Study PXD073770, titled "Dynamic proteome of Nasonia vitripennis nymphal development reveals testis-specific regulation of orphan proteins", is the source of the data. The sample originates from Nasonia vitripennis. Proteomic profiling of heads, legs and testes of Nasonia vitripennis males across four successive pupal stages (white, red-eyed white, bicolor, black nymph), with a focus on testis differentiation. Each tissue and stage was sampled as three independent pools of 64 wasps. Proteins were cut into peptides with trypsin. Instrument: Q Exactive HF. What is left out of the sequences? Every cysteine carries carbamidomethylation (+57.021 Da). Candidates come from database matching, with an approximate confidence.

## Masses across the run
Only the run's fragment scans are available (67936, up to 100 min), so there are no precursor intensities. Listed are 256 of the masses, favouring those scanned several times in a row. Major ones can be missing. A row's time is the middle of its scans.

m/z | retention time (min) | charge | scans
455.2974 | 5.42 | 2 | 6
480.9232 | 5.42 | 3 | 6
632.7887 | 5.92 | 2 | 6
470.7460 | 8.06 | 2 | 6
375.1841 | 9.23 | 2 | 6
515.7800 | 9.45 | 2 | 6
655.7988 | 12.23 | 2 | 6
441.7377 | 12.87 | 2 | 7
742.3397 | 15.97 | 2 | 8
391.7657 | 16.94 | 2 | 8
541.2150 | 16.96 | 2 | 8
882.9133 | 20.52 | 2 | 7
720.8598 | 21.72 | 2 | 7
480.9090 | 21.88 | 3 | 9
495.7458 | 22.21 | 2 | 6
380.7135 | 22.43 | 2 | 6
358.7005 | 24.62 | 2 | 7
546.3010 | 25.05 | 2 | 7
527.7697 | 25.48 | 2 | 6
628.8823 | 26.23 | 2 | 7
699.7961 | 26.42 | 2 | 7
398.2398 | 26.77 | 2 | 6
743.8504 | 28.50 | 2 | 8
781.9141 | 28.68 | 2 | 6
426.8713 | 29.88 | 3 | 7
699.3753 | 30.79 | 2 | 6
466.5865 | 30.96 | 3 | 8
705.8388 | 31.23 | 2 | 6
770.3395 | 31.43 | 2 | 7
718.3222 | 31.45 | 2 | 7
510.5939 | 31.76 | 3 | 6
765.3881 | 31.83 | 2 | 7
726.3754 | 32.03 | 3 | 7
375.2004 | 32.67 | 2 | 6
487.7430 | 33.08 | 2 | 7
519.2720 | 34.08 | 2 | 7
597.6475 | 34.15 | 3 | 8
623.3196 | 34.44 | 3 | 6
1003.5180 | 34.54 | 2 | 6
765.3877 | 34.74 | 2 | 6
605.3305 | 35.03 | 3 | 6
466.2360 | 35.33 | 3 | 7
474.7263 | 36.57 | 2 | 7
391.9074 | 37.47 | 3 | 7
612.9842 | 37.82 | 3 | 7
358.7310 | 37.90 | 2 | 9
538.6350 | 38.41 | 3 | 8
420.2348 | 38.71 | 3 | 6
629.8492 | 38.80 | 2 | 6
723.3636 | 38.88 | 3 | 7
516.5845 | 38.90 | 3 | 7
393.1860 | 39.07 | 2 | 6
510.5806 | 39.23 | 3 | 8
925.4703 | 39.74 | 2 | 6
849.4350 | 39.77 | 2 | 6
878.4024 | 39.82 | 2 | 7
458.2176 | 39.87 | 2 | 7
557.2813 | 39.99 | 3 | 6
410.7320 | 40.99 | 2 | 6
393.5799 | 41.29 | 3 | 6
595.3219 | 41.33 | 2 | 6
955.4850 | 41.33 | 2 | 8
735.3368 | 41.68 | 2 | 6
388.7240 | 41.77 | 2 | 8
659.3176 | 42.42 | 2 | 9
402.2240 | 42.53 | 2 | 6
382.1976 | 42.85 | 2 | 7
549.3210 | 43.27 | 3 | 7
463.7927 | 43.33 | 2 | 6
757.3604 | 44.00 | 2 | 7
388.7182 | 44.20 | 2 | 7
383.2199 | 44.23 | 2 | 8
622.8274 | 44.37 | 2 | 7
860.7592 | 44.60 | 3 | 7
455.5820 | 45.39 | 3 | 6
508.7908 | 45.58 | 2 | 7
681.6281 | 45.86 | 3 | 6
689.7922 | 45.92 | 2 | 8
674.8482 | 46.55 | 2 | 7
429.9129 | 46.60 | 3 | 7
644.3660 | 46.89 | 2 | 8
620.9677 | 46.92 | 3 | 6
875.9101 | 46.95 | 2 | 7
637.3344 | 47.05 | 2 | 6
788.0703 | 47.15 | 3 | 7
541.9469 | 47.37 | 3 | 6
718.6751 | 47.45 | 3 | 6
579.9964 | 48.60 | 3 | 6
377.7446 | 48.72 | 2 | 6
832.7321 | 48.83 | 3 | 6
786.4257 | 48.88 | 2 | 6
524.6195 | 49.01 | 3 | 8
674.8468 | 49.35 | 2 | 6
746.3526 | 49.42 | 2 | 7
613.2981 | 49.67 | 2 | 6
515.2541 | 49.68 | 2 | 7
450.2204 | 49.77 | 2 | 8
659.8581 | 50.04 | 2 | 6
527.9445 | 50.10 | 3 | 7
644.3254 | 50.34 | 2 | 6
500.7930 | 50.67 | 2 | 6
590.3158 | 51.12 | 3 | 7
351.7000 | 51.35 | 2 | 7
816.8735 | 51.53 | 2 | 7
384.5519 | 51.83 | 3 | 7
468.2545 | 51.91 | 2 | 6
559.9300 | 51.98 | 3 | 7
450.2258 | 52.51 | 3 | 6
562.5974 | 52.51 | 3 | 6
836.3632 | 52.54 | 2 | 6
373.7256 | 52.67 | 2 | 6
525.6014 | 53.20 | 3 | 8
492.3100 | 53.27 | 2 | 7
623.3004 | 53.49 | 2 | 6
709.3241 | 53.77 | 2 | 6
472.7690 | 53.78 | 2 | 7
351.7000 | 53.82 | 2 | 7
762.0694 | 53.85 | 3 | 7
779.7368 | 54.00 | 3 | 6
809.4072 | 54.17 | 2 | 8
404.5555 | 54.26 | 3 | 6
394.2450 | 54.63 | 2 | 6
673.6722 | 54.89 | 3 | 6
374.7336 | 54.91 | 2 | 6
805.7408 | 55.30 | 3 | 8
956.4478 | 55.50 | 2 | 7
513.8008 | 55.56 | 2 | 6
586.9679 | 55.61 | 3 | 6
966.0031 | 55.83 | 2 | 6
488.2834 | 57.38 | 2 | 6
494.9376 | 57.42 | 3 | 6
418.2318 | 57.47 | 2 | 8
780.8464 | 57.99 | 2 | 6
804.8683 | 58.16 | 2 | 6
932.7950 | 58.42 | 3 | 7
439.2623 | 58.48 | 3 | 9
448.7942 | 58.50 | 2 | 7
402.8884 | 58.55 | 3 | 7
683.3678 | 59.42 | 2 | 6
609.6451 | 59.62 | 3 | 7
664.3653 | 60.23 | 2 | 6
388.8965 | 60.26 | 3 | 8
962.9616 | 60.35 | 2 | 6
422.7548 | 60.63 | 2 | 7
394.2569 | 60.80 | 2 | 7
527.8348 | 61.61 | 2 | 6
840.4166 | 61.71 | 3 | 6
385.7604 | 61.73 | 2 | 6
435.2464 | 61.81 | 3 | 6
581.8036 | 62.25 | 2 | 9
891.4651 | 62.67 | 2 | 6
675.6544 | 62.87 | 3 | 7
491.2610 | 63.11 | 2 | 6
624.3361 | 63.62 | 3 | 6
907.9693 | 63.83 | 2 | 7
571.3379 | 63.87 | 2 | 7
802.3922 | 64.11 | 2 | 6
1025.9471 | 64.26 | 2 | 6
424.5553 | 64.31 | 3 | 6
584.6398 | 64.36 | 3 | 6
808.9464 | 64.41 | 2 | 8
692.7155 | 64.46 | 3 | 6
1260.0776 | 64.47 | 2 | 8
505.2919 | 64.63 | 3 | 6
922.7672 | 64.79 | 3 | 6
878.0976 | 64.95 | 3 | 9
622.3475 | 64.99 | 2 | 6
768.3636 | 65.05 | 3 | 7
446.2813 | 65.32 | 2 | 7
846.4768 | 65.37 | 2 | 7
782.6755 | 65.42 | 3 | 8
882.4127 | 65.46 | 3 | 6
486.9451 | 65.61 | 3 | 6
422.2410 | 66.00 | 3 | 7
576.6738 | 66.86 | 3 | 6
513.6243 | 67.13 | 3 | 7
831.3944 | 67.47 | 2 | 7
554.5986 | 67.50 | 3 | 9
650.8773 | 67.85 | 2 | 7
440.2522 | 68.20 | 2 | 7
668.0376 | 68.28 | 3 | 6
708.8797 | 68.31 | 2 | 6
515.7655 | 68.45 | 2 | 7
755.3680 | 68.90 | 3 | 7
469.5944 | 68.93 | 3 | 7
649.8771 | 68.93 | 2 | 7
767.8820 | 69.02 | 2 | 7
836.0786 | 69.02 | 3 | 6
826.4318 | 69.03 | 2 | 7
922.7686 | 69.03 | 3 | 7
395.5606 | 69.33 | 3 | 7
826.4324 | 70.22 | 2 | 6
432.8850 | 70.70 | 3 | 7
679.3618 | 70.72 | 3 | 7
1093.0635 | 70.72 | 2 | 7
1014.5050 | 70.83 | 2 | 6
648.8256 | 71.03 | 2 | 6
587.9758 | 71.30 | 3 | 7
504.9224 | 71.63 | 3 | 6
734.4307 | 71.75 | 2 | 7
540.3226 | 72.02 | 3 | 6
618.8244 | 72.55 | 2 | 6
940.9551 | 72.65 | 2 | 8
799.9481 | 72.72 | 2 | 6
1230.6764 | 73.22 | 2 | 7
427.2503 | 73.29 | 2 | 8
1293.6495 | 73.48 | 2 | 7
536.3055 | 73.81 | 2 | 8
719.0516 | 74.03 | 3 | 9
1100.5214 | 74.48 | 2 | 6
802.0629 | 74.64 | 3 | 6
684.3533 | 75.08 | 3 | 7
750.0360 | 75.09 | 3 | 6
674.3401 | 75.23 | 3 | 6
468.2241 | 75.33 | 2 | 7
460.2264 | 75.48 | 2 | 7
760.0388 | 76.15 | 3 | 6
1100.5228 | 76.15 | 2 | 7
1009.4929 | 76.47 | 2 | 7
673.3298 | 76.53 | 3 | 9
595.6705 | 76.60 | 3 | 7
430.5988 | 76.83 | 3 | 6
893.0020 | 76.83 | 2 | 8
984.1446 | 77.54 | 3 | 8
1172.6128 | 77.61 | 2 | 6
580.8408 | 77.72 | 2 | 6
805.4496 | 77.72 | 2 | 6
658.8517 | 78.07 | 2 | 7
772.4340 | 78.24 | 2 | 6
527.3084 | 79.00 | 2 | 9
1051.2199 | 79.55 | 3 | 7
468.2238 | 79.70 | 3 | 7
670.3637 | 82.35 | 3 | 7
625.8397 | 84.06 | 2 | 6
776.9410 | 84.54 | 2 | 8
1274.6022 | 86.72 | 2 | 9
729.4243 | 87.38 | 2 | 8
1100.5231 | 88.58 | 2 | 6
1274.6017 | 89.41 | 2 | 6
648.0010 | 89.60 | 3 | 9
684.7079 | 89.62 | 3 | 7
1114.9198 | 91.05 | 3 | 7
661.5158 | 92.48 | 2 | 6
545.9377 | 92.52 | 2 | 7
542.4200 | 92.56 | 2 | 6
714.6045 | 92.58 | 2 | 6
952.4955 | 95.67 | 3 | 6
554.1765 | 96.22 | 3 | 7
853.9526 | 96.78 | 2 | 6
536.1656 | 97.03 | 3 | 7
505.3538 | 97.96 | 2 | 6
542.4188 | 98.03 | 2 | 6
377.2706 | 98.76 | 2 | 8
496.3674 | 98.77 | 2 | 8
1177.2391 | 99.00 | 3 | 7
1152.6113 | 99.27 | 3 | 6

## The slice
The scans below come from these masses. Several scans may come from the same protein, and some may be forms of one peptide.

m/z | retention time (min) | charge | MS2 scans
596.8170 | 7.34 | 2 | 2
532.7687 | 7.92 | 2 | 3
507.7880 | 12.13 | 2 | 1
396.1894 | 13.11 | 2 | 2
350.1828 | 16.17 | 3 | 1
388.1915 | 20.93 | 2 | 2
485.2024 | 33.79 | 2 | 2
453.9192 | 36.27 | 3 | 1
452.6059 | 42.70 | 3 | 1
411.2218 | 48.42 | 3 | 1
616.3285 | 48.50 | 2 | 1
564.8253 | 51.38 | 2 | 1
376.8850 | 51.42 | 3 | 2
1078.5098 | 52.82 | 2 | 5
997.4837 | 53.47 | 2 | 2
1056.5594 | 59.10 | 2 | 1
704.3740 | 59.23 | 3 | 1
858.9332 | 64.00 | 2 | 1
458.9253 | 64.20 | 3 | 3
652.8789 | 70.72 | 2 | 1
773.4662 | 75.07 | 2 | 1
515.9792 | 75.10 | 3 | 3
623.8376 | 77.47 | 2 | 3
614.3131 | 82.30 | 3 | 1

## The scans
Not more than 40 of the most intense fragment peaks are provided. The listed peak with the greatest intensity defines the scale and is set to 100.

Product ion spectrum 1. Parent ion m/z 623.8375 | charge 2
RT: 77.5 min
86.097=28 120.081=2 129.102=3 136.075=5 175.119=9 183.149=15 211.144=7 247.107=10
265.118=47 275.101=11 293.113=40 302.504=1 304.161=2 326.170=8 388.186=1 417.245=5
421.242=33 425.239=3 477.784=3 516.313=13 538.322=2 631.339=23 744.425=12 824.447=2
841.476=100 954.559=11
Top hit: EYLPLDVIER
Match confidence: secure, 99%
Lower-ranked matches: none close
Peak labels: {"841.476": "y7", "265.118": "a2", "293.113": "b2", "421.242": "y7(2+)", "86.097": "L/I immonium", "631.339": "y5", "183.149": "LP-28 internal", "516.313": "y4", "744.425": "y6", "275.101": "b2-18", "954.559": "y8", "175.119": "y1", "326.170": "PLD internal", "211.144": "LP internal", "136.075": "Y immonium", "417.245": "y3", "425.239": "PLDV internal", "477.784": "y8(2+)", "824.447": "y7-17", "304.161": "y2", "538.322": "PLDVI internal", "388.186": "b3-18"}

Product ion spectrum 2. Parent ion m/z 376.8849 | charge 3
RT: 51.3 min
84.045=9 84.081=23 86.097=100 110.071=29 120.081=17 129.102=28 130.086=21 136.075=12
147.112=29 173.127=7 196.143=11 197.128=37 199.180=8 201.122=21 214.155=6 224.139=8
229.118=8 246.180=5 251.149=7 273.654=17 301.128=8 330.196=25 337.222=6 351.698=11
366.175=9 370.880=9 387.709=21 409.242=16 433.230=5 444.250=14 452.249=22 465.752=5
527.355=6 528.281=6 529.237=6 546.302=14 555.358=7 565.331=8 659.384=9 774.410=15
Top hit: QLLDLHYVK
Match confidence: secure, 99%
Lower-ranked matches: none close
Peak labels: {"86.097": "L/I immonium", "147.112": "y1", "110.071": "H immonium", "129.102": "y1-18", "330.196": "y5(2+)", "84.081": "K-17 immonium", "452.249": "b4-18", "387.709": "y6(2+)", "130.086": "y1-17", "201.122": "LD-28 internal", "273.654": "y4(2+)", "409.242": "y3", "774.410": "y6", "546.302": "y4", "444.250": "y7(2+)", "136.075": "Y immonium", "351.698": "b6-18(2+)", "370.880": "precursor-18(3+)", "659.384": "y5", "84.045": "Q-17 immonium", "366.175": "DLH internal", "229.118": "LD internal", "565.331": "b5-18", "224.139": "b2-18", "301.128": "HY internal", "251.149": "LH internal", "337.222": "b3-18", "529.237": "DLHY internal", "214.155": "a2", "246.180": "y2", "433.230": "b7-18(2+)"}

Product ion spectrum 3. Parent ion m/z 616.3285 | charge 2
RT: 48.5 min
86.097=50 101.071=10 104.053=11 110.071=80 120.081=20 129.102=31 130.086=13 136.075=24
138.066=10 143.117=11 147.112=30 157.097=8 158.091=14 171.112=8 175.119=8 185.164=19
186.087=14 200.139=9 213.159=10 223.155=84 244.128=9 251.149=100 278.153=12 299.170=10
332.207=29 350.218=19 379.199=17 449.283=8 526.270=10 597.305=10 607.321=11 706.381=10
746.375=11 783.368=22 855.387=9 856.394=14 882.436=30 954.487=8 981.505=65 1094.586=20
Top hit: HLVVGEAFTMK
Match confidence: secure, 99%
Lower-ranked matches: none close
Peak labels: {"251.149": "b2", "223.155": "a2", "110.071": "H immonium", "981.505": "y9", "86.097": "L/I immonium", "129.102": "y1-18", "882.436": "y8", "147.112": "y1", "332.207": "b3-18", "783.368": "y7", "1094.586": "y10", "120.081": "F immonium", "185.164": "LV-28 internal", "350.218": "b3", "379.199": "y3", "130.086": "y1-17", "278.153": "y2", "104.053": "M immonium", "607.321": "precursor-18(2+)", "213.159": "LV internal", "706.381": "b7", "526.270": "y4", "597.305": "y5", "449.283": "b4", "157.097": "VG internal"}

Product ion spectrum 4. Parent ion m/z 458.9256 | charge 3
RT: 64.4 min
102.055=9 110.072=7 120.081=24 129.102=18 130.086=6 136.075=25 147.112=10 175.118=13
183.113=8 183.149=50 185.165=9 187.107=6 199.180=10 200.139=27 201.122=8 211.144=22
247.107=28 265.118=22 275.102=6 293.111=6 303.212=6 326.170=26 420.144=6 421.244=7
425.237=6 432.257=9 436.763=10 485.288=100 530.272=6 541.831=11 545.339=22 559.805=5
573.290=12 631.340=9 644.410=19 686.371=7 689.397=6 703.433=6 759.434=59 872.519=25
Relative to scan 1, this peptide measures about 128.09 Da heavier. Recurring here: that scan's b2. Moved by the same mass: that scan's y1 to 303.212 (y2 here), y2 to 432.257 (y3 here), y3 to 545.339 (y4 here), y4 to 644.410 (y5 here), y5 to 759.434 (y6 here).
Top hit: EYLPLDVIERK
Match confidence: secure, 99%
Lower-ranked matches: none close
Peak labels: {"485.288": "y8(2+)", "759.434": "y6", "183.149": "LP-28 internal", "326.170": "PLD internal", "136.075": "Y immonium", "872.519": "y7", "265.118": "a2", "545.339": "y4", "211.144": "LP internal", "644.410": "y5", "129.102": "y1-18", "541.831": "y9(2+)", "147.112": "y1", "436.763": "y7(2+)", "102.055": "a1", "432.257": "y3", "425.237": "PLDV internal", "303.212": "y2", "275.102": "b2-18", "293.111": "b2", "130.086": "y1-17"}

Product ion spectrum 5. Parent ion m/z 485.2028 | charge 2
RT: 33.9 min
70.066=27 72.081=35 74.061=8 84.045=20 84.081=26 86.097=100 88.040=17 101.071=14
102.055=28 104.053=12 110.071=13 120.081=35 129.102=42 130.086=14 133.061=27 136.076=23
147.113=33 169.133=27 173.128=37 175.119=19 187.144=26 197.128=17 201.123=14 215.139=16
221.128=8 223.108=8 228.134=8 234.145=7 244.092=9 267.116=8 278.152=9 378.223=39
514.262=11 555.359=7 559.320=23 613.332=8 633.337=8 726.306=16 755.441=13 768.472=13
Top hit: DQGDEFMK
Match confidence: probable, 90%
Lower-ranked matches: none close
Peak labels: {"129.102": "y1-18", "120.081": "F immonium", "147.113": "y1", "102.055": "E immonium", "84.081": "K-17 immonium", "84.045": "E-18 immonium", "88.040": "a1", "726.306": "y6", "130.086": "y1-17", "101.071": "Q immonium", "104.053": "M immonium", "278.152": "y2", "244.092": "b2"}

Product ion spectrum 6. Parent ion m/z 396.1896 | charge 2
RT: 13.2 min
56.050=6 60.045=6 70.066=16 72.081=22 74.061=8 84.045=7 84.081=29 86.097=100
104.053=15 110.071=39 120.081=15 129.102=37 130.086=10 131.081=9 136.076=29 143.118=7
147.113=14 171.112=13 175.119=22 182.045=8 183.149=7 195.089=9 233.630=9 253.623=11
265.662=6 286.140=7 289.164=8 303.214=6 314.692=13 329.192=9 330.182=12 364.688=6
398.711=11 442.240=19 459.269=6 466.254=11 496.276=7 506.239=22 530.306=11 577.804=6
Top hit: LGDPSM[+15.9949]R
Match confidence: favoured, 80%
Lower-ranked matches: none of these (outside chance, 20%)
Peak labels: {"86.097": "L/I immonium", "506.239": "y4", "175.119": "y1", "442.240": "y4-64", "70.066": "P immonium", "104.053": "M immonium", "171.112": "b2", "253.623": "y4(2+)", "143.118": "a2", "286.140": "b3", "60.045": "S immonium"}

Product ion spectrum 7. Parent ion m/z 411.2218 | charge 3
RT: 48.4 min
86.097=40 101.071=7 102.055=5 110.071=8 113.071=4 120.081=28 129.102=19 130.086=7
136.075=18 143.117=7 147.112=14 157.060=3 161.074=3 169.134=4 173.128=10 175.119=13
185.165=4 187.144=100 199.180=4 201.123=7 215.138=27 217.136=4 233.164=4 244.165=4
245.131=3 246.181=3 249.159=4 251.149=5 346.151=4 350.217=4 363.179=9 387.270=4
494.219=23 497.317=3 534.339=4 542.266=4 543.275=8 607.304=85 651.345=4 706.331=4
The same neutral mass as scan 3, at another charge and at about the same time. Recurring here: scan 3's b2, b3 and y1.
Top hit: HLVVGEAFTMK
Match confidence: probable, 90%
Lower-ranked matches: none close
Peak labels: {"86.097": "L/I immonium", "120.081": "F immonium", "129.102": "y1-18", "147.112": "y1", "110.071": "H immonium", "543.275": "b10(2+)", "130.086": "y1-17", "251.149": "b2", "102.055": "E immonium", "350.217": "b3"}

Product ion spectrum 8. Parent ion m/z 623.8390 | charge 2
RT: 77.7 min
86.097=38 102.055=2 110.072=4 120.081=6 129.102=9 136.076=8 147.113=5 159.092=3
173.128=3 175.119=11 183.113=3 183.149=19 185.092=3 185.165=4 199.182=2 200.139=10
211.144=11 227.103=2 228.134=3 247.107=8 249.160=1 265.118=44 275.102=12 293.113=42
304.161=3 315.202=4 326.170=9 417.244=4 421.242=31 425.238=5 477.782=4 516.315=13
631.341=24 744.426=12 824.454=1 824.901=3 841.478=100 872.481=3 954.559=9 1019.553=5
The same precursor as scan 1 and at about the same time. The peaks in common include that scan's y3, y4, y5, y6, y7, y7(2+), y8 and y8(2+).
Top hit: EYLPLDVIER
Match confidence: secure, 99%
Lower-ranked matches: none close
Peak labels: {"841.478": "y7", "265.118": "a2", "293.113": "b2", "86.097": "L/I immonium", "421.242": "y7(2+)", "631.341": "y5", "183.149": "LP-28 internal", "516.315": "y4", "275.102": "b2-18", "744.426": "y6", "211.144": "LP internal", "175.119": "y1", "954.559": "y8", "326.170": "PLD internal", "136.076": "Y immonium", "425.238": "PLDV internal", "417.244": "y3", "477.782": "y8(2+)", "304.161": "y2", "102.055": "a1", "824.454": "y7-17"}

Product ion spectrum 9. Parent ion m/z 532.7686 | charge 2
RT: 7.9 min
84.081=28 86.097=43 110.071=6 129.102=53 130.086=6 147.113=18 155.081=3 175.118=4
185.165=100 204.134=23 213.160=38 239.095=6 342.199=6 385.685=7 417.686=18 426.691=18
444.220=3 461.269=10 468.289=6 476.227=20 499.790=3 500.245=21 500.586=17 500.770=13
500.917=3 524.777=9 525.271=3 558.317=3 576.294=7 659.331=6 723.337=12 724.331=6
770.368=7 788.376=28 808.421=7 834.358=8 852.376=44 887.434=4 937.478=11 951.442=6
Top hit: LVEM[+15.9949]DKEGK
Match confidence: secure, 99%
Lower-ranked matches: none close
Peak labels: {"185.165": "a2", "129.102": "y1-18", "852.376": "y7", "86.097": "L/I immonium", "213.160": "b2", "84.081": "K-17 immonium", "788.376": "y7-64", "204.134": "y2", "476.227": "y8(2+)", "426.691": "y7(2+)", "147.113": "y1", "417.686": "y7-18(2+)", "500.770": "precursor-64(2+)", "723.337": "y6", "461.269": "y4", "834.358": "y7-18", "576.294": "y5", "951.442": "y8", "659.331": "y6-64", "342.199": "b3", "130.086": "y1-17"}

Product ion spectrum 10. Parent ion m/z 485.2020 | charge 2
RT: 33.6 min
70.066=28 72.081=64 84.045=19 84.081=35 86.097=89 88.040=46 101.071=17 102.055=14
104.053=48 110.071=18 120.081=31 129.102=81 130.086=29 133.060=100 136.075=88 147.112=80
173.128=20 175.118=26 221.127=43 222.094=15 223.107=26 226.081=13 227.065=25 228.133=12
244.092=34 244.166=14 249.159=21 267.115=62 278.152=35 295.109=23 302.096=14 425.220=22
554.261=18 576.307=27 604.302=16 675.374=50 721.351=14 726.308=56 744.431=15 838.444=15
The same precursor as scan 5 and at about the same time. Recurring here: that scan's b2, y1, y2 and y6.
Top hit: DQGDEFMK
Match confidence: secure, 99%
Lower-ranked matches: none close
Peak labels: {"129.102": "y1-18", "147.112": "y1", "726.308": "y6", "104.053": "M immonium", "88.040": "a1", "84.081": "K-17 immonium", "278.152": "y2", "244.092": "b2", "120.081": "F immonium", "130.086": "y1-17", "227.065": "b2-17", "425.220": "y3", "84.045": "E-18 immonium", "554.261": "y4", "101.071": "Q immonium", "302.096": "GDE internal", "102.055": "E immonium", "226.081": "b2-18"}

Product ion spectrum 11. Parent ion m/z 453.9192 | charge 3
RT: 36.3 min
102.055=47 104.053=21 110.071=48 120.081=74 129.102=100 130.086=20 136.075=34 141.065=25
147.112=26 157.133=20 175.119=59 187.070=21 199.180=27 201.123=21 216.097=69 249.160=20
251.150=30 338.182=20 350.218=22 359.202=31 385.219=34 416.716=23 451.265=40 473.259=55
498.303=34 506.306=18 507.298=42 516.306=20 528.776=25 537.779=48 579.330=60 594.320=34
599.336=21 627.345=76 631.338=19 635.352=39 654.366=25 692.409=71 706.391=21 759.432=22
Relative to scan 7, the neutral mass is about 128.09 Da heavier. Shared peaks include that scan's b2, b3 and y1.
Top hit: HLVVGEAFTMKK
Match confidence: secure, 99%
Lower-ranked matches: none close
Peak labels: {"129.102": "y1-18", "120.081": "F immonium", "110.071": "H immonium", "102.055": "E immonium", "507.298": "y4", "635.352": "b6", "251.150": "b2", "147.112": "y1", "654.366": "y5", "350.218": "b3", "706.391": "b7", "104.053": "M immonium", "130.086": "y1-17", "506.306": "b5"}

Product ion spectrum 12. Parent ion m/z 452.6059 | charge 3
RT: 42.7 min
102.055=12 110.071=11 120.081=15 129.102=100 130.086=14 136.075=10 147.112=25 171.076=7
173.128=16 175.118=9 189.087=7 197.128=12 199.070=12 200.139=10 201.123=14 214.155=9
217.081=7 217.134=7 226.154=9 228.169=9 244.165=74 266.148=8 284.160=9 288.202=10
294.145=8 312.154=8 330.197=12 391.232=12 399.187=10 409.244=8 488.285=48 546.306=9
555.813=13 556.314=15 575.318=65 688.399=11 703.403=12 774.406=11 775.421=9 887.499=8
Against scan 2, this peptide measures about 227.16 Da heavier. Shared peaks include that scan's y1, y3, y4, y5(2+) and y6.
Top hit: VKQLLDLHYVK
Match confidence: secure, 99%
Lower-ranked matches: none close
Peak labels: {"129.102": "y1-18", "147.112": "y1", "556.314": "y9-17(2+)", "130.086": "y1-17", "555.813": "b9(2+)", "330.197": "y5(2+)", "774.406": "y6", "110.071": "H immonium", "136.075": "Y immonium", "228.169": "b2", "226.154": "b4-18(2+)", "546.306": "y4", "887.499": "y7", "409.244": "y3"}
Probably co-isolated: ESISPFPK (2+), giving b2 217.081, y2 244.165, y3 391.232, y4 488.285, y5 575.318, y6 688.399

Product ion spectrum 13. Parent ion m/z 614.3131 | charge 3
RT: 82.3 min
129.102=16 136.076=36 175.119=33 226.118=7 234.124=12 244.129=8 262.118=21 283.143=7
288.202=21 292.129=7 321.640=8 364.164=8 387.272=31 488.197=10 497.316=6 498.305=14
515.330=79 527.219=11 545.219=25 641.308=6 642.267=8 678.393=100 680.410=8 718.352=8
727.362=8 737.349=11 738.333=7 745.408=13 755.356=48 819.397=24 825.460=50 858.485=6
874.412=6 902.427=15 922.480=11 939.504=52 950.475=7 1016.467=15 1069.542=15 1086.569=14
Top hit: DKEDGPLFNFYQVIR
Match confidence: secure, 98%
Lower-ranked matches: none close
Peak labels: {"678.393": "y5", "515.330": "y4", "939.504": "y7", "825.460": "y6", "755.356": "b7", "136.076": "Y immonium", "175.119": "y1", "387.272": "y3", "545.219": "b5", "262.118": "FN internal", "288.202": "y2", "1016.467": "b9", "1069.542": "y8-17", "902.427": "b8", "1086.569": "y8", "498.305": "y4-17", "234.124": "FN-28 internal", "922.480": "y7-17", "737.349": "b7-18", "488.197": "b4", "727.362": "a7", "642.267": "b6", "321.640": "b6(2+)", "244.129": "b2", "292.129": "YQ internal", "226.118": "b2-18", "738.333": "b7-17", "497.316": "y4-18"}

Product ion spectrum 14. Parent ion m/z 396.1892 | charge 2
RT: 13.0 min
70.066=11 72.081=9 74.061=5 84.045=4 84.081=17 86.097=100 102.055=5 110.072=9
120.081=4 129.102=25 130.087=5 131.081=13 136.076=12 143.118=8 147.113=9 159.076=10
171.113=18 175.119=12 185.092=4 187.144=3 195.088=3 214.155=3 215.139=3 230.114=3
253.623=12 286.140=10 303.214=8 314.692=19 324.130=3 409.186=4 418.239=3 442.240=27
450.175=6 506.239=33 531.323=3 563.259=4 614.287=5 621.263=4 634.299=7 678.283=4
Top hit: LGDPSM[+15.9949]R
Match confidence: secure, 98%
Lower-ranked matches: none close
Peak labels: {"86.097": "L/I immonium", "506.239": "y4", "442.240": "y4-64", "171.113": "b2", "175.119": "y1", "253.623": "y4(2+)", "70.066": "P immonium", "286.140": "b3", "143.118": "a2", "614.287": "y6-64", "409.186": "y3", "678.283": "y6", "185.092": "PS internal", "621.263": "y5"}

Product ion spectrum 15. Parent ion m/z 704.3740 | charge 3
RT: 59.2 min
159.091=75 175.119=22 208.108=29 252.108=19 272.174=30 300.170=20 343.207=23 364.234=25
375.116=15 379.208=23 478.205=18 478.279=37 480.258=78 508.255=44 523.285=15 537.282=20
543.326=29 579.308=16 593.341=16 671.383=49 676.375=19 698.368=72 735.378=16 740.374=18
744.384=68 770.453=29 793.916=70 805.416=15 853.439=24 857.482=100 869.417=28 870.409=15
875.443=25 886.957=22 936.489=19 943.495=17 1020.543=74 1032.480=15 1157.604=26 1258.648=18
Top hit: QPLWVTQTHYSVQTVAPR
Match confidence: secure, 99%
Lower-ranked matches: none close
Peak labels: {"857.482": "y8", "159.091": "W immonium", "1020.543": "y9", "698.368": "precursor-18(3+)", "793.916": "y14(2+)", "744.384": "y13(2+)", "671.383": "y6", "508.255": "b4-17", "272.174": "y2", "543.326": "y5", "208.108": "b2-18", "770.453": "y7", "1157.604": "y10", "343.207": "y3", "175.119": "y1", "886.957": "y15(2+)", "300.170": "LW internal", "537.282": "b9-18(2+)", "936.489": "b8-18", "1258.648": "y11", "943.495": "y16(2+)", "579.308": "y10(2+)", "735.378": "y13-18(2+)"}

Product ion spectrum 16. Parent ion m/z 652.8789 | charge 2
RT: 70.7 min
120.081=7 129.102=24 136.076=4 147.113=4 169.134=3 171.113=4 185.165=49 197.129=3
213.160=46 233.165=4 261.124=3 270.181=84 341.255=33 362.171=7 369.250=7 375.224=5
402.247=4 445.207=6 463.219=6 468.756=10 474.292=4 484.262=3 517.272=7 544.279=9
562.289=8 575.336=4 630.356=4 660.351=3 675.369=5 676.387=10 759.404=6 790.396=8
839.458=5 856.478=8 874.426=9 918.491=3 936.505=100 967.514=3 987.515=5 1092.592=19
Top hit: VLGVPYTTVLDK
Match confidence: secure, 99%
Lower-ranked matches: none close
Peak labels: {"936.505": "y8", "270.181": "b3", "185.165": "a2", "213.160": "b2", "341.255": "a4", "129.102": "y1-18", "1092.592": "y10", "468.756": "y8(2+)", "676.387": "y6", "562.289": "PYTTV internal", "362.171": "PYT internal", "369.250": "b4", "463.219": "PYTT internal", "839.458": "y7", "675.369": "PYTTVL internal", "375.224": "y3", "474.292": "y4", "136.076": "Y immonium", "171.113": "LG internal", "575.336": "y5", "147.113": "y1", "197.129": "VP internal", "169.134": "VP-28 internal", "261.124": "PY internal", "918.491": "y8-18"}

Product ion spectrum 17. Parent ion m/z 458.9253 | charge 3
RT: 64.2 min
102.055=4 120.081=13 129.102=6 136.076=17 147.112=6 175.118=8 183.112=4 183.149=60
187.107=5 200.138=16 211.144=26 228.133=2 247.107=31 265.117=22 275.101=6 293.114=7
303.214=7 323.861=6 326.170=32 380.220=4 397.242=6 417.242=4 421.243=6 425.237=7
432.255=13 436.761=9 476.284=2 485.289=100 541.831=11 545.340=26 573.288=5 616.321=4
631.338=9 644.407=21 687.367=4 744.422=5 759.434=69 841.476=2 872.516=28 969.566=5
The same precursor as scan 4 and at about the same time. Recurring here: scan 4's y3, y4, y5, y6, y7, y7(2+), y8(2+) and y9(2+).
Top hit: EYLPLDVIERK
Match confidence: secure, 99%
Lower-ranked matches: none close
Peak labels: {"485.289": "y8(2+)", "759.434": "y6", "183.149": "LP-28 internal", "326.170": "PLD internal", "872.516": "y7", "211.144": "LP internal", "545.340": "y4", "265.117": "a2", "644.407": "y5", "136.076": "Y immonium", "432.255": "y3", "541.831": "y9(2+)", "436.761": "y7(2+)", "425.237": "PLDV internal", "303.214": "y2", "293.114": "b2", "129.102": "y1-18", "275.101": "b2-18", "323.861": "y8(3+)", "147.112": "y1", "969.566": "y8", "102.055": "a1", "380.220": "y6(2+)", "476.284": "y8-18(2+)"}

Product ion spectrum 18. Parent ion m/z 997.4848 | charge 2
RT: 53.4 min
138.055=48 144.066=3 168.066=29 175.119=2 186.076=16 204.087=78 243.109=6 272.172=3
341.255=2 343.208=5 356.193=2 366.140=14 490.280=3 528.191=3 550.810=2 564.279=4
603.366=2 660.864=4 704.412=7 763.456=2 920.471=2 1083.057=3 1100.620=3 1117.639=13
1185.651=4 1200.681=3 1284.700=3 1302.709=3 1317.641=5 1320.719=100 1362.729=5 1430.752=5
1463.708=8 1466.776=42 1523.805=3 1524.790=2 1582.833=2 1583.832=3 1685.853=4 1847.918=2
Top hit: LSN[+876.3223]VTLFAPR
Match confidence: probable, 90%
Lower-ranked matches: none close
Peak labels: {"1320.719": "Y1", "204.087": "oxonium HexNAc", "138.055": "oxonium HexNAc fragment", "1466.776": "Y1+Fuc", "168.066": "oxonium HexNAc-2H2O", "186.076": "oxonium HexNAc-H2O", "366.140": "oxonium HexHexNAc", "1117.639": "Y0", "704.412": "y6", "343.208": "y3", "1685.853": "Y3", "660.864": "Y1(2+)", "528.191": "oxonium Hex2HexNAc", "490.280": "y4", "1523.805": "Y2", "272.172": "y2", "144.066": "oxonium HexNAc fragment", "603.366": "y5", "175.119": "y1", "1847.918": "Y4"}

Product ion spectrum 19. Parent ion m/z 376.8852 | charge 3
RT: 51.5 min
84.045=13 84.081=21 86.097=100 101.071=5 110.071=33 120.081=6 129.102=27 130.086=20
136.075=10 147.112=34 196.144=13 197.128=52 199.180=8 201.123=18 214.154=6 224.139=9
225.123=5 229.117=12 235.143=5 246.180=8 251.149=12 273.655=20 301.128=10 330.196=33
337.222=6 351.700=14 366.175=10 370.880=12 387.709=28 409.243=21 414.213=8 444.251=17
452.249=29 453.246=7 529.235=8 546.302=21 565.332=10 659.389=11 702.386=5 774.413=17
Same precursor as scan 2 and at about the same time. Recurring here: scan 2's y3, y4, y4(2+), y5, y5(2+), y6, y6(2+) and y7(2+).
Top hit: QLLDLHYVK
Match confidence: secure, 99%
Lower-ranked matches: none close
Peak labels: {"86.097": "L/I immonium", "147.112": "y1", "110.071": "H immonium", "330.196": "y5(2+)", "452.249": "b4-18", "387.709": "y6(2+)", "129.102": "y1-18", "84.081": "K-17 immonium", "409.243": "y3", "546.302": "y4", "273.655": "y4(2+)", "130.086": "y1-17", "201.123": "LD-28 internal", "444.251": "y7(2+)", "774.413": "y6", "351.700": "b6-18(2+)", "84.045": "Q-17 immonium", "229.117": "LD internal", "370.880": "precursor-18(3+)", "251.149": "LH internal", "659.389": "y5", "136.075": "Y immonium", "366.175": "DLH internal", "301.128": "HY internal", "565.332": "b5-18", "224.139": "b2-18", "246.180": "y2", "414.213": "LHY internal", "529.235": "DLHY internal", "337.222": "b3-18", "214.154": "a2", "702.386": "b6-18", "101.071": "a1", "225.123": "b2-17"}

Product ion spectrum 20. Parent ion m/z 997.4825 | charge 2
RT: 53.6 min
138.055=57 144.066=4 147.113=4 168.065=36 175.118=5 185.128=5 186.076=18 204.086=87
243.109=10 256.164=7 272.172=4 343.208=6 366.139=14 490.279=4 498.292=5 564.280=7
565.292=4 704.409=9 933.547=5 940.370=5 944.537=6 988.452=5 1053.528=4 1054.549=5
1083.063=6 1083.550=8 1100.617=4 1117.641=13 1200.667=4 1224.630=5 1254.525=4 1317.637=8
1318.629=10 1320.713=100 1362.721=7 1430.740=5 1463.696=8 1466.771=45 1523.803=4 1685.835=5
Top hit: LSN[+876.3223]VTLFAPR
Match confidence: probable, 90%
Lower-ranked matches: none close
Peak labels: {"1320.713": "Y1", "204.086": "oxonium HexNAc", "138.055": "oxonium HexNAc fragment", "1466.771": "Y1+Fuc", "168.065": "oxonium HexNAc-2H2O", "186.076": "oxonium HexNAc-H2O", "366.139": "oxonium HexHexNAc", "1117.641": "Y0", "704.409": "y6", "343.208": "y3", "175.118": "y1", "1685.835": "Y3", "490.279": "y4", "144.066": "oxonium HexNAc fragment", "272.172": "y2", "1523.803": "Y2"}

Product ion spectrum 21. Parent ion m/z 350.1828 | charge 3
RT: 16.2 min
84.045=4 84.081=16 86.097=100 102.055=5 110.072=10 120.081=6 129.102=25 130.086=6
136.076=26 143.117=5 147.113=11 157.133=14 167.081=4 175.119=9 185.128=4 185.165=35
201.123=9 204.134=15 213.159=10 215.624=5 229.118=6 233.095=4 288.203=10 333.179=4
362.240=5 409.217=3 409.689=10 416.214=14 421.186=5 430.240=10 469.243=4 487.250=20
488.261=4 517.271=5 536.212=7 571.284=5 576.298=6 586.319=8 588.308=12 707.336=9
Compared with scan 9, the neutral mass is about 16.00 Da lighter. Recurring here: scan 9's b2, y1, y2 and y5. Shifted by that mass: that scan's y6 to 707.336.
Top hit: LVEMDKEGK
Match confidence: secure, 99%
Lower-ranked matches: none close
Peak labels: {"86.097": "L/I immonium", "185.165": "a2", "129.102": "y1-18", "84.081": "K-17 immonium", "204.134": "y2", "147.113": "y1", "409.689": "y7-18(2+)", "213.159": "b2", "707.336": "y6", "201.123": "VE-28 internal", "130.086": "y1-17", "229.118": "VE internal", "576.298": "y5", "102.055": "E immonium", "84.045": "E-18 immonium", "333.179": "y3"}

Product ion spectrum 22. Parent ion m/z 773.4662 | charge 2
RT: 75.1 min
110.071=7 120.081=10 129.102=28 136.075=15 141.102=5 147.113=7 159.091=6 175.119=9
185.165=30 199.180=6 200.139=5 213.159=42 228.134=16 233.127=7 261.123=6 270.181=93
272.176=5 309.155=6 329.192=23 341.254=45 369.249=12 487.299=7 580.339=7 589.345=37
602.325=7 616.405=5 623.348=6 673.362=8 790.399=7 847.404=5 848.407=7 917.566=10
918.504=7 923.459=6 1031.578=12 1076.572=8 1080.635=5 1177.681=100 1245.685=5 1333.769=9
Relative to scan 16, the neutral mass is about 241.17 Da heavier. The peaks in common include scan 16's b2, b3, b4 and y1. Shifted by that mass, divided by the ion's charge: scan 16's y3 to 616.405 (y5 here), y6 to 917.566 (y8 here), y7 to 1080.635 (y9 here), y8 to 1177.681 (y10 here), y8(2+) to 589.345 (y10(2+) here).
Top hit: VLGVPYTTVLDKLK
Match confidence: secure, 99%
Lower-ranked matches: none close
Peak labels: {"1177.681": "y10", "270.181": "b3", "341.254": "a4", "213.159": "b2", "589.345": "y10(2+)", "185.165": "a2", "129.102": "y1-18", "136.075": "Y immonium", "369.249": "b4", "917.566": "y8", "1333.769": "y12", "147.113": "y1", "233.127": "PY-28 internal", "580.339": "y10-18(2+)", "261.123": "PY internal", "1080.635": "y9", "616.405": "y5"}

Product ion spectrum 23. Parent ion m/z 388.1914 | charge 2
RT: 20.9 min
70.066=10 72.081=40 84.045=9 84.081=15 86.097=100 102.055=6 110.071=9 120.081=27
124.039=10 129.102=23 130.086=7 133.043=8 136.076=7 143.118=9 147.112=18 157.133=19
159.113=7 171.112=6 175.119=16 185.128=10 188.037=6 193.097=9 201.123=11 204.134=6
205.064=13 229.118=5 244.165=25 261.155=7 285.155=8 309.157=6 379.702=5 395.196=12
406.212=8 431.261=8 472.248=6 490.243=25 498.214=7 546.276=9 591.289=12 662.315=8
Against scan 14, the neutral mass is about 16.00 Da lighter. Shared peaks include scan 14's b2 and y1. Shifted by that mass: that scan's y4 to 490.243.
Top hit: LGDPSMR
Match confidence: probable, 85%
Lower-ranked matches: none of these (outside chance, 15%)
Peak labels: {"86.097": "L/I immonium", "490.243": "y4", "175.119": "y1", "70.066": "P immonium", "143.118": "a2", "171.112": "b2"}

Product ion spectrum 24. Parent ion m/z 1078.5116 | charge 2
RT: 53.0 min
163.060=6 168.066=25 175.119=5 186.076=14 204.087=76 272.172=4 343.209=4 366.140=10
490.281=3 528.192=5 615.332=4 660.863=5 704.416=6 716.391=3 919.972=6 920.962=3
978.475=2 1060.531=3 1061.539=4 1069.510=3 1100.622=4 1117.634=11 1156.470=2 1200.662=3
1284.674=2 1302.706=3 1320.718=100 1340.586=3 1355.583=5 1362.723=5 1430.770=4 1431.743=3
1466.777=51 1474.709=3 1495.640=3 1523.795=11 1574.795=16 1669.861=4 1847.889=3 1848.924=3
Top hit: LSN[+1038.3751]VTLFAPR
Match confidence: probable, 90%
Lower-ranked matches: none close
Peak labels: {"1320.718": "Y1", "204.087": "oxonium HexNAc", "1466.777": "Y1+Fuc", "168.066": "oxonium HexNAc-2H2O", "186.076": "oxonium HexNAc-H2O", "1117.634": "Y0", "1523.795": "Y2", "366.140": "oxonium HexHexNAc", "704.416": "y6", "660.863": "Y1(2+)", "175.119": "y1", "528.192": "oxonium Hex2HexNAc", "343.209": "y3", "272.172": "y2", "1669.861": "Y2+Fuc", "490.281": "y4", "1847.889": "Y4"}

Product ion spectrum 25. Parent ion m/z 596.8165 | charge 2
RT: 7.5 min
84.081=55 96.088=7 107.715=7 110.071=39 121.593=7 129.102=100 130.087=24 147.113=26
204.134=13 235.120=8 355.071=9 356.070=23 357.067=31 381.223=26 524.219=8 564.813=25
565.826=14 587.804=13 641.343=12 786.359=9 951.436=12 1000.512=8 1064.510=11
Compared with scan 9, the neutral mass is about 128.10 Da heavier. Recurring here: that scan's y1, y2 and y8.
Top hit: KLVEM[+15.9949]DKEGK
Match confidence: probable, 85%
Lower-ranked matches: none of these (outside chance, 15%)
Peak labels: {"129.102": "y1-18", "84.081": "K-17 immonium", "147.113": "y1", "564.813": "precursor-64(2+)", "130.087": "y1-17", "204.134": "y2", "587.804": "precursor-18(2+)", "951.436": "y8", "1064.510": "y9"}

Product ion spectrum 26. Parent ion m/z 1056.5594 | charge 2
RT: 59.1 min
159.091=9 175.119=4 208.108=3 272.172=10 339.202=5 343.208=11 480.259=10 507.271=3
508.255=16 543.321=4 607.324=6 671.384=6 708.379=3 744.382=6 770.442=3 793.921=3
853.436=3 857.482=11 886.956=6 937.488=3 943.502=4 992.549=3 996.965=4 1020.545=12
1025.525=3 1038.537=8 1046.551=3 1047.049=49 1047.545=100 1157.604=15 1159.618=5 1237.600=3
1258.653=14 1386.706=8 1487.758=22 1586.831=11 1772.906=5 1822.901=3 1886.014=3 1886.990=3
Top hit: QPLWVTQTHYSVQTVAPR at M+1
Match confidence: secure, 99%
Lower-ranked matches: none close
Peak labels: {"1047.545": "precursor-17(2+)", "1047.049": "precursor-18(2+)", "1487.758": "y13", "508.255": "b4-17", "1157.604": "y10", "1258.653": "y11", "1020.545": "y9", "857.482": "y8", "343.208": "y3", "1586.831": "y14", "272.172": "y2", "159.091": "W immonium", "1386.706": "y12", "607.324": "b5-17", "886.956": "y15(2+)", "744.382": "y13(2+)", "671.384": "y6", "1772.906": "y15", "339.202": "b3", "543.321": "y5", "943.502": "y16(2+)", "175.119": "y1", "1237.600": "b10-17", "1822.901": "b16-17", "208.108": "b2-18", "793.921": "y14(2+)", "507.271": "b4-18"}

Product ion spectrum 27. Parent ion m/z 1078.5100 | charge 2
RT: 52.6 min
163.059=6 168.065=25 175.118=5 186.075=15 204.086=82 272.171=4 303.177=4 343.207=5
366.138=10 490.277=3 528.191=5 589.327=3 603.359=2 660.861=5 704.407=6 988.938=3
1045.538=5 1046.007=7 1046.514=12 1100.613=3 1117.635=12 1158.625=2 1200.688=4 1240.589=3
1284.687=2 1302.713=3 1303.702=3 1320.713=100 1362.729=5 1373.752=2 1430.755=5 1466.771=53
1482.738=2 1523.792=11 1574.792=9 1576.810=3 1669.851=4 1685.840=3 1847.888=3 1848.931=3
Top hit: LSN[+1038.3751]VTLFAPR
Match confidence: probable, 90%
Lower-ranked matches: none close
Peak labels: {"1320.713": "Y1", "204.086": "oxonium HexNAc", "1466.771": "Y1+Fuc", "168.065": "oxonium HexNAc-2H2O", "186.075": "oxonium HexNAc-H2O", "1117.635": "Y0", "1523.792": "Y2", "366.138": "oxonium HexHexNAc", "704.407": "y6", "175.118": "y1", "343.207": "y3", "660.861": "Y1(2+)", "528.191": "oxonium Hex2HexNAc", "1669.851": "Y2+Fuc", "272.171": "y2", "490.277": "y4", "1847.888": "Y4", "1685.840": "Y3", "603.359": "y5"}

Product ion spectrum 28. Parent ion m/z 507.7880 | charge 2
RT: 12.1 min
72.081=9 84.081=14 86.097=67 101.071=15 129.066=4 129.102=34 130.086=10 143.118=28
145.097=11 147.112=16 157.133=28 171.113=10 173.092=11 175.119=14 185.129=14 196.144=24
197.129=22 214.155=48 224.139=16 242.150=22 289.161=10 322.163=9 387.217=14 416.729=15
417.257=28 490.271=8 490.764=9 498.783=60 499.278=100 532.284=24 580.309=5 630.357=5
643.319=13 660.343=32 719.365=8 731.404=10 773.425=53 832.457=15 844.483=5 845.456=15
Top hit: QILQDKNR
Match confidence: secure, 99%
Lower-ranked matches: none close
Peak labels: {"499.278": "precursor-17(2+)", "86.097": "L/I immonium", "498.783": "precursor-18(2+)", "773.425": "y6", "214.155": "a2", "660.343": "y5", "417.257": "y3", "532.284": "y4", "242.150": "b2", "224.139": "b2-18", "101.071": "a1", "175.119": "y1", "84.081": "K-17 immonium", "387.217": "y6(2+)", "643.319": "y5-17", "289.161": "y2", "322.163": "y5-17(2+)", "580.309": "b5-18"}

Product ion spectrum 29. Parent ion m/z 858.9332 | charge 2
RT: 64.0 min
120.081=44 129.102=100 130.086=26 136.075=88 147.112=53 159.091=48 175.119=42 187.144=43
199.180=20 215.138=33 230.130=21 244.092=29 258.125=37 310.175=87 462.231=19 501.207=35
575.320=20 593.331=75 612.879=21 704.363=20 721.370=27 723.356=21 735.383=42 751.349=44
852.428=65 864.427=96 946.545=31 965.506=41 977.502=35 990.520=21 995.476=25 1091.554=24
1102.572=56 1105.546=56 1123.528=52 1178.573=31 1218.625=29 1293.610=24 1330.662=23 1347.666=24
Top hit: AWQDLHIMQPSVYK at M+1
Match confidence: secure, 99%
Lower-ranked matches: none close
Peak labels: {"129.102": "y1-18", "864.427": "b7", "136.075": "Y immonium", "310.175": "y2", "593.331": "y5", "852.428": "y7", "1102.572": "y9", "147.112": "y1", "1123.528": "b9", "159.091": "W immonium", "751.349": "b6", "965.506": "y8", "258.125": "b2", "501.207": "b4", "244.092": "QD internal", "721.370": "y12-17(2+)", "130.086": "y1-17", "995.476": "b8", "1330.662": "y11", "723.356": "a6", "230.130": "a2", "704.363": "y6-17", "575.320": "y5-18"}

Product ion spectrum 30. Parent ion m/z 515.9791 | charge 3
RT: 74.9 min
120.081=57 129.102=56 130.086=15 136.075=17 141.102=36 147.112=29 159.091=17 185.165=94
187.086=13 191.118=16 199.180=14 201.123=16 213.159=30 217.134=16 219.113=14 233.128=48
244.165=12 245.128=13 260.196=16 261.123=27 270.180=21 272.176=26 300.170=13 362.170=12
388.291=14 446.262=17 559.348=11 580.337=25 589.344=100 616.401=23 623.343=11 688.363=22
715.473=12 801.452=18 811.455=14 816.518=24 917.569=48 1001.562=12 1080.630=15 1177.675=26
The same neutral mass as scan 22, in a different charge state and at about the same time. The peaks in common include that scan's b2, b3, y1, y5, y8, y9, y10 and y10(2+).
Top hit: VLGVPYTTVLDKLK
Match confidence: secure, 99%
Lower-ranked matches: none close
Peak labels: {"589.344": "y10(2+)", "185.165": "a2", "129.102": "y1-18", "917.569": "y8", "233.128": "PY-28 internal", "213.159": "b2", "147.112": "y1", "261.123": "PY internal", "1177.675": "y10", "580.337": "y10-18(2+)", "816.518": "y7", "616.401": "y5", "270.180": "b3", "136.075": "Y immonium", "201.123": "TV internal", "260.196": "y2", "1080.630": "y9", "130.086": "y1-17", "388.291": "y3", "362.170": "PYT internal", "715.473": "y6"}

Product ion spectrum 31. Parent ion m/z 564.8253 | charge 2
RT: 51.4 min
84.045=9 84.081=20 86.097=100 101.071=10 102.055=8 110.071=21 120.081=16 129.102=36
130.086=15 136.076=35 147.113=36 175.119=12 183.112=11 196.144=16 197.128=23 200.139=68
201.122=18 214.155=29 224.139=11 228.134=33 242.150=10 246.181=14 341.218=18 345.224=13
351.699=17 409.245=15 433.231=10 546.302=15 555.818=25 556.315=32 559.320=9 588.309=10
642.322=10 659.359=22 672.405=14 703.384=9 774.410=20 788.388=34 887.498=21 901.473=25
The same neutral mass as scan 19, at another charge and at about the same time. The peaks in common include scan 19's y1, y2, y3, y4 and y6.
Top hit: QLLDLHYVK
Match confidence: secure, 99%
Lower-ranked matches: none close
Peak labels: {"86.097": "L/I immonium", "129.102": "y1-18", "147.113": "y1", "136.076": "Y immonium", "556.315": "precursor-17(2+)", "214.155": "a2", "555.818": "precursor-18(2+)", "110.071": "H immonium", "887.498": "y7", "774.410": "y6", "84.081": "K-17 immonium", "351.699": "b6-18(2+)", "546.302": "y4", "130.086": "y1-17", "409.245": "y3", "246.181": "y2", "224.139": "b2-18", "242.150": "b2", "101.071": "a1", "433.231": "b7-18(2+)", "84.045": "Q-17 immonium"}
Probably co-isolated: NLIEAGADGLR (2+), giving y1 175.119, b2 228.134, b3 341.218, y3 345.224, y6 588.309, y8 788.388, y9 901.473

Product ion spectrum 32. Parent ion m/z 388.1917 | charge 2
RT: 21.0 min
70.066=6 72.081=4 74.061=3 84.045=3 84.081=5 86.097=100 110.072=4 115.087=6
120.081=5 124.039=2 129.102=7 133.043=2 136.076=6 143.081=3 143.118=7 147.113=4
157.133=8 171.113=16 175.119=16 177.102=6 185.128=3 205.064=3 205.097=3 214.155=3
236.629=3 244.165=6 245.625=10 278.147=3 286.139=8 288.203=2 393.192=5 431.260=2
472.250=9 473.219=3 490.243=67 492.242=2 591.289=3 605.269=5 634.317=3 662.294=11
Same precursor as scan 23 and at about the same time. The peaks in common include that scan's b2, y1 and y4.
Top hit: LGDPSMR
Match confidence: secure, 99%
Lower-ranked matches: none close
Peak labels: {"86.097": "L/I immonium", "490.243": "y4", "175.119": "y1", "171.113": "b2", "662.294": "y6", "245.625": "y4(2+)", "286.139": "b3", "143.118": "a2", "70.066": "P immonium", "605.269": "y5", "393.192": "y3", "473.219": "y4-17"}

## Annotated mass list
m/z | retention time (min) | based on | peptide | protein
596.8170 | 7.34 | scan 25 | KLVEM[+15.9949]DKEGK | FAS1 domain-containing protein (A0A7M7IPR5)
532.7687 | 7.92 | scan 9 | LVEM[+15.9949]DKEGK | FAS1 domain-containing protein (A0A7M7IPR5)
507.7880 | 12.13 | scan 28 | QILQDKNR | FAS1 domain-containing protein (A0A7M7IPR5)
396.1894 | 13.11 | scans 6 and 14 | LGDPSM[+15.9949]R | FAS1 domain-containing protein (A0A7M7IPR5)
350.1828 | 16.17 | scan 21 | LVEMDKEGK | FAS1 domain-containing protein (A0A7M7IPR5)
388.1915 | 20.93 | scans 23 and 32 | LGDPSMR | FAS1 domain-containing protein (A0A7M7IPR5)
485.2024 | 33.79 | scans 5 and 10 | DQGDEFMK | FAS1 domain-containing protein (A0A7M7IPR5)
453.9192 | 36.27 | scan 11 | HLVVGEAFTMKK | FAS1 domain-containing protein (A0A7M7IPR5)
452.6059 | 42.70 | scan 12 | VKQLLDLHYVK | FAS1 domain-containing protein (A0A7M7IPR5)
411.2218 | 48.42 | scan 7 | HLVVGEAFTMK | FAS1 domain-containing protein (A0A7M7IPR5)
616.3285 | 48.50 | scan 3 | HLVVGEAFTMK | FAS1 domain-containing protein (A0A7M7IPR5)
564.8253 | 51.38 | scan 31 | QLLDLHYVK | FAS1 domain-containing protein (A0A7M7IPR5)
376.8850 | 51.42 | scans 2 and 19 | QLLDLHYVK | FAS1 domain-containing protein (A0A7M7IPR5)
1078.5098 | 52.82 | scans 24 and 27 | LSN[+1038.3751]VTLFAPR | FAS1 domain-containing protein (A0A7M7IPR5)
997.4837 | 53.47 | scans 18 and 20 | LSN[+876.3223]VTLFAPR | FAS1 domain-containing protein (A0A7M7IPR5)
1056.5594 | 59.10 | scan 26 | QPLWVTQTHYSVQTVAPR at M+1 | FAS1 domain-containing protein (A0A7M7IPR5)
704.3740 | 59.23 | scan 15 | QPLWVTQTHYSVQTVAPR | FAS1 domain-containing protein (A0A7M7IPR5)
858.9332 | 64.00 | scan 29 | AWQDLHIMQPSVYK at M+1 | FAS1 domain-containing protein (A0A7M7IPR5)
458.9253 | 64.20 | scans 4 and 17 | EYLPLDVIERK | FAS1 domain-containing protein (A0A7M7IPR5)
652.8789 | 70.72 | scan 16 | VLGVPYTTVLDK | FAS1 domain-containing protein (A0A7M7IPR5)
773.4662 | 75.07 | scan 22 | VLGVPYTTVLDKLK | FAS1 domain-containing protein (A0A7M7IPR5)
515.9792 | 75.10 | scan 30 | VLGVPYTTVLDKLK | FAS1 domain-containing protein (A0A7M7IPR5)
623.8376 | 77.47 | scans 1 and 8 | EYLPLDVIER | FAS1 domain-containing protein (A0A7M7IPR5)
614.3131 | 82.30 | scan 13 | DKEDGPLFNFYQVIR | FAS1 domain-containing protein (A0A7M7IPR5)

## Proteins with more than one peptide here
- Scans 1, 2, 3, 4, 5, 7, 8, 9, 10, 11, 12, 13, 14, 15, 16, 17, 18, 19, 20, 21, 22, 23, 24, 25, 26, 27, 28, 29, 30, 31 and 32: 17 peptides of FAS1 domain-containing protein (A0A7M7IPR5). These scans cover residues 348-370, 375-384, 395-424, 428-445, 491-504, 525-531, 541-554 and 572-592 of its 695 residues. Scan 6 may belong here too.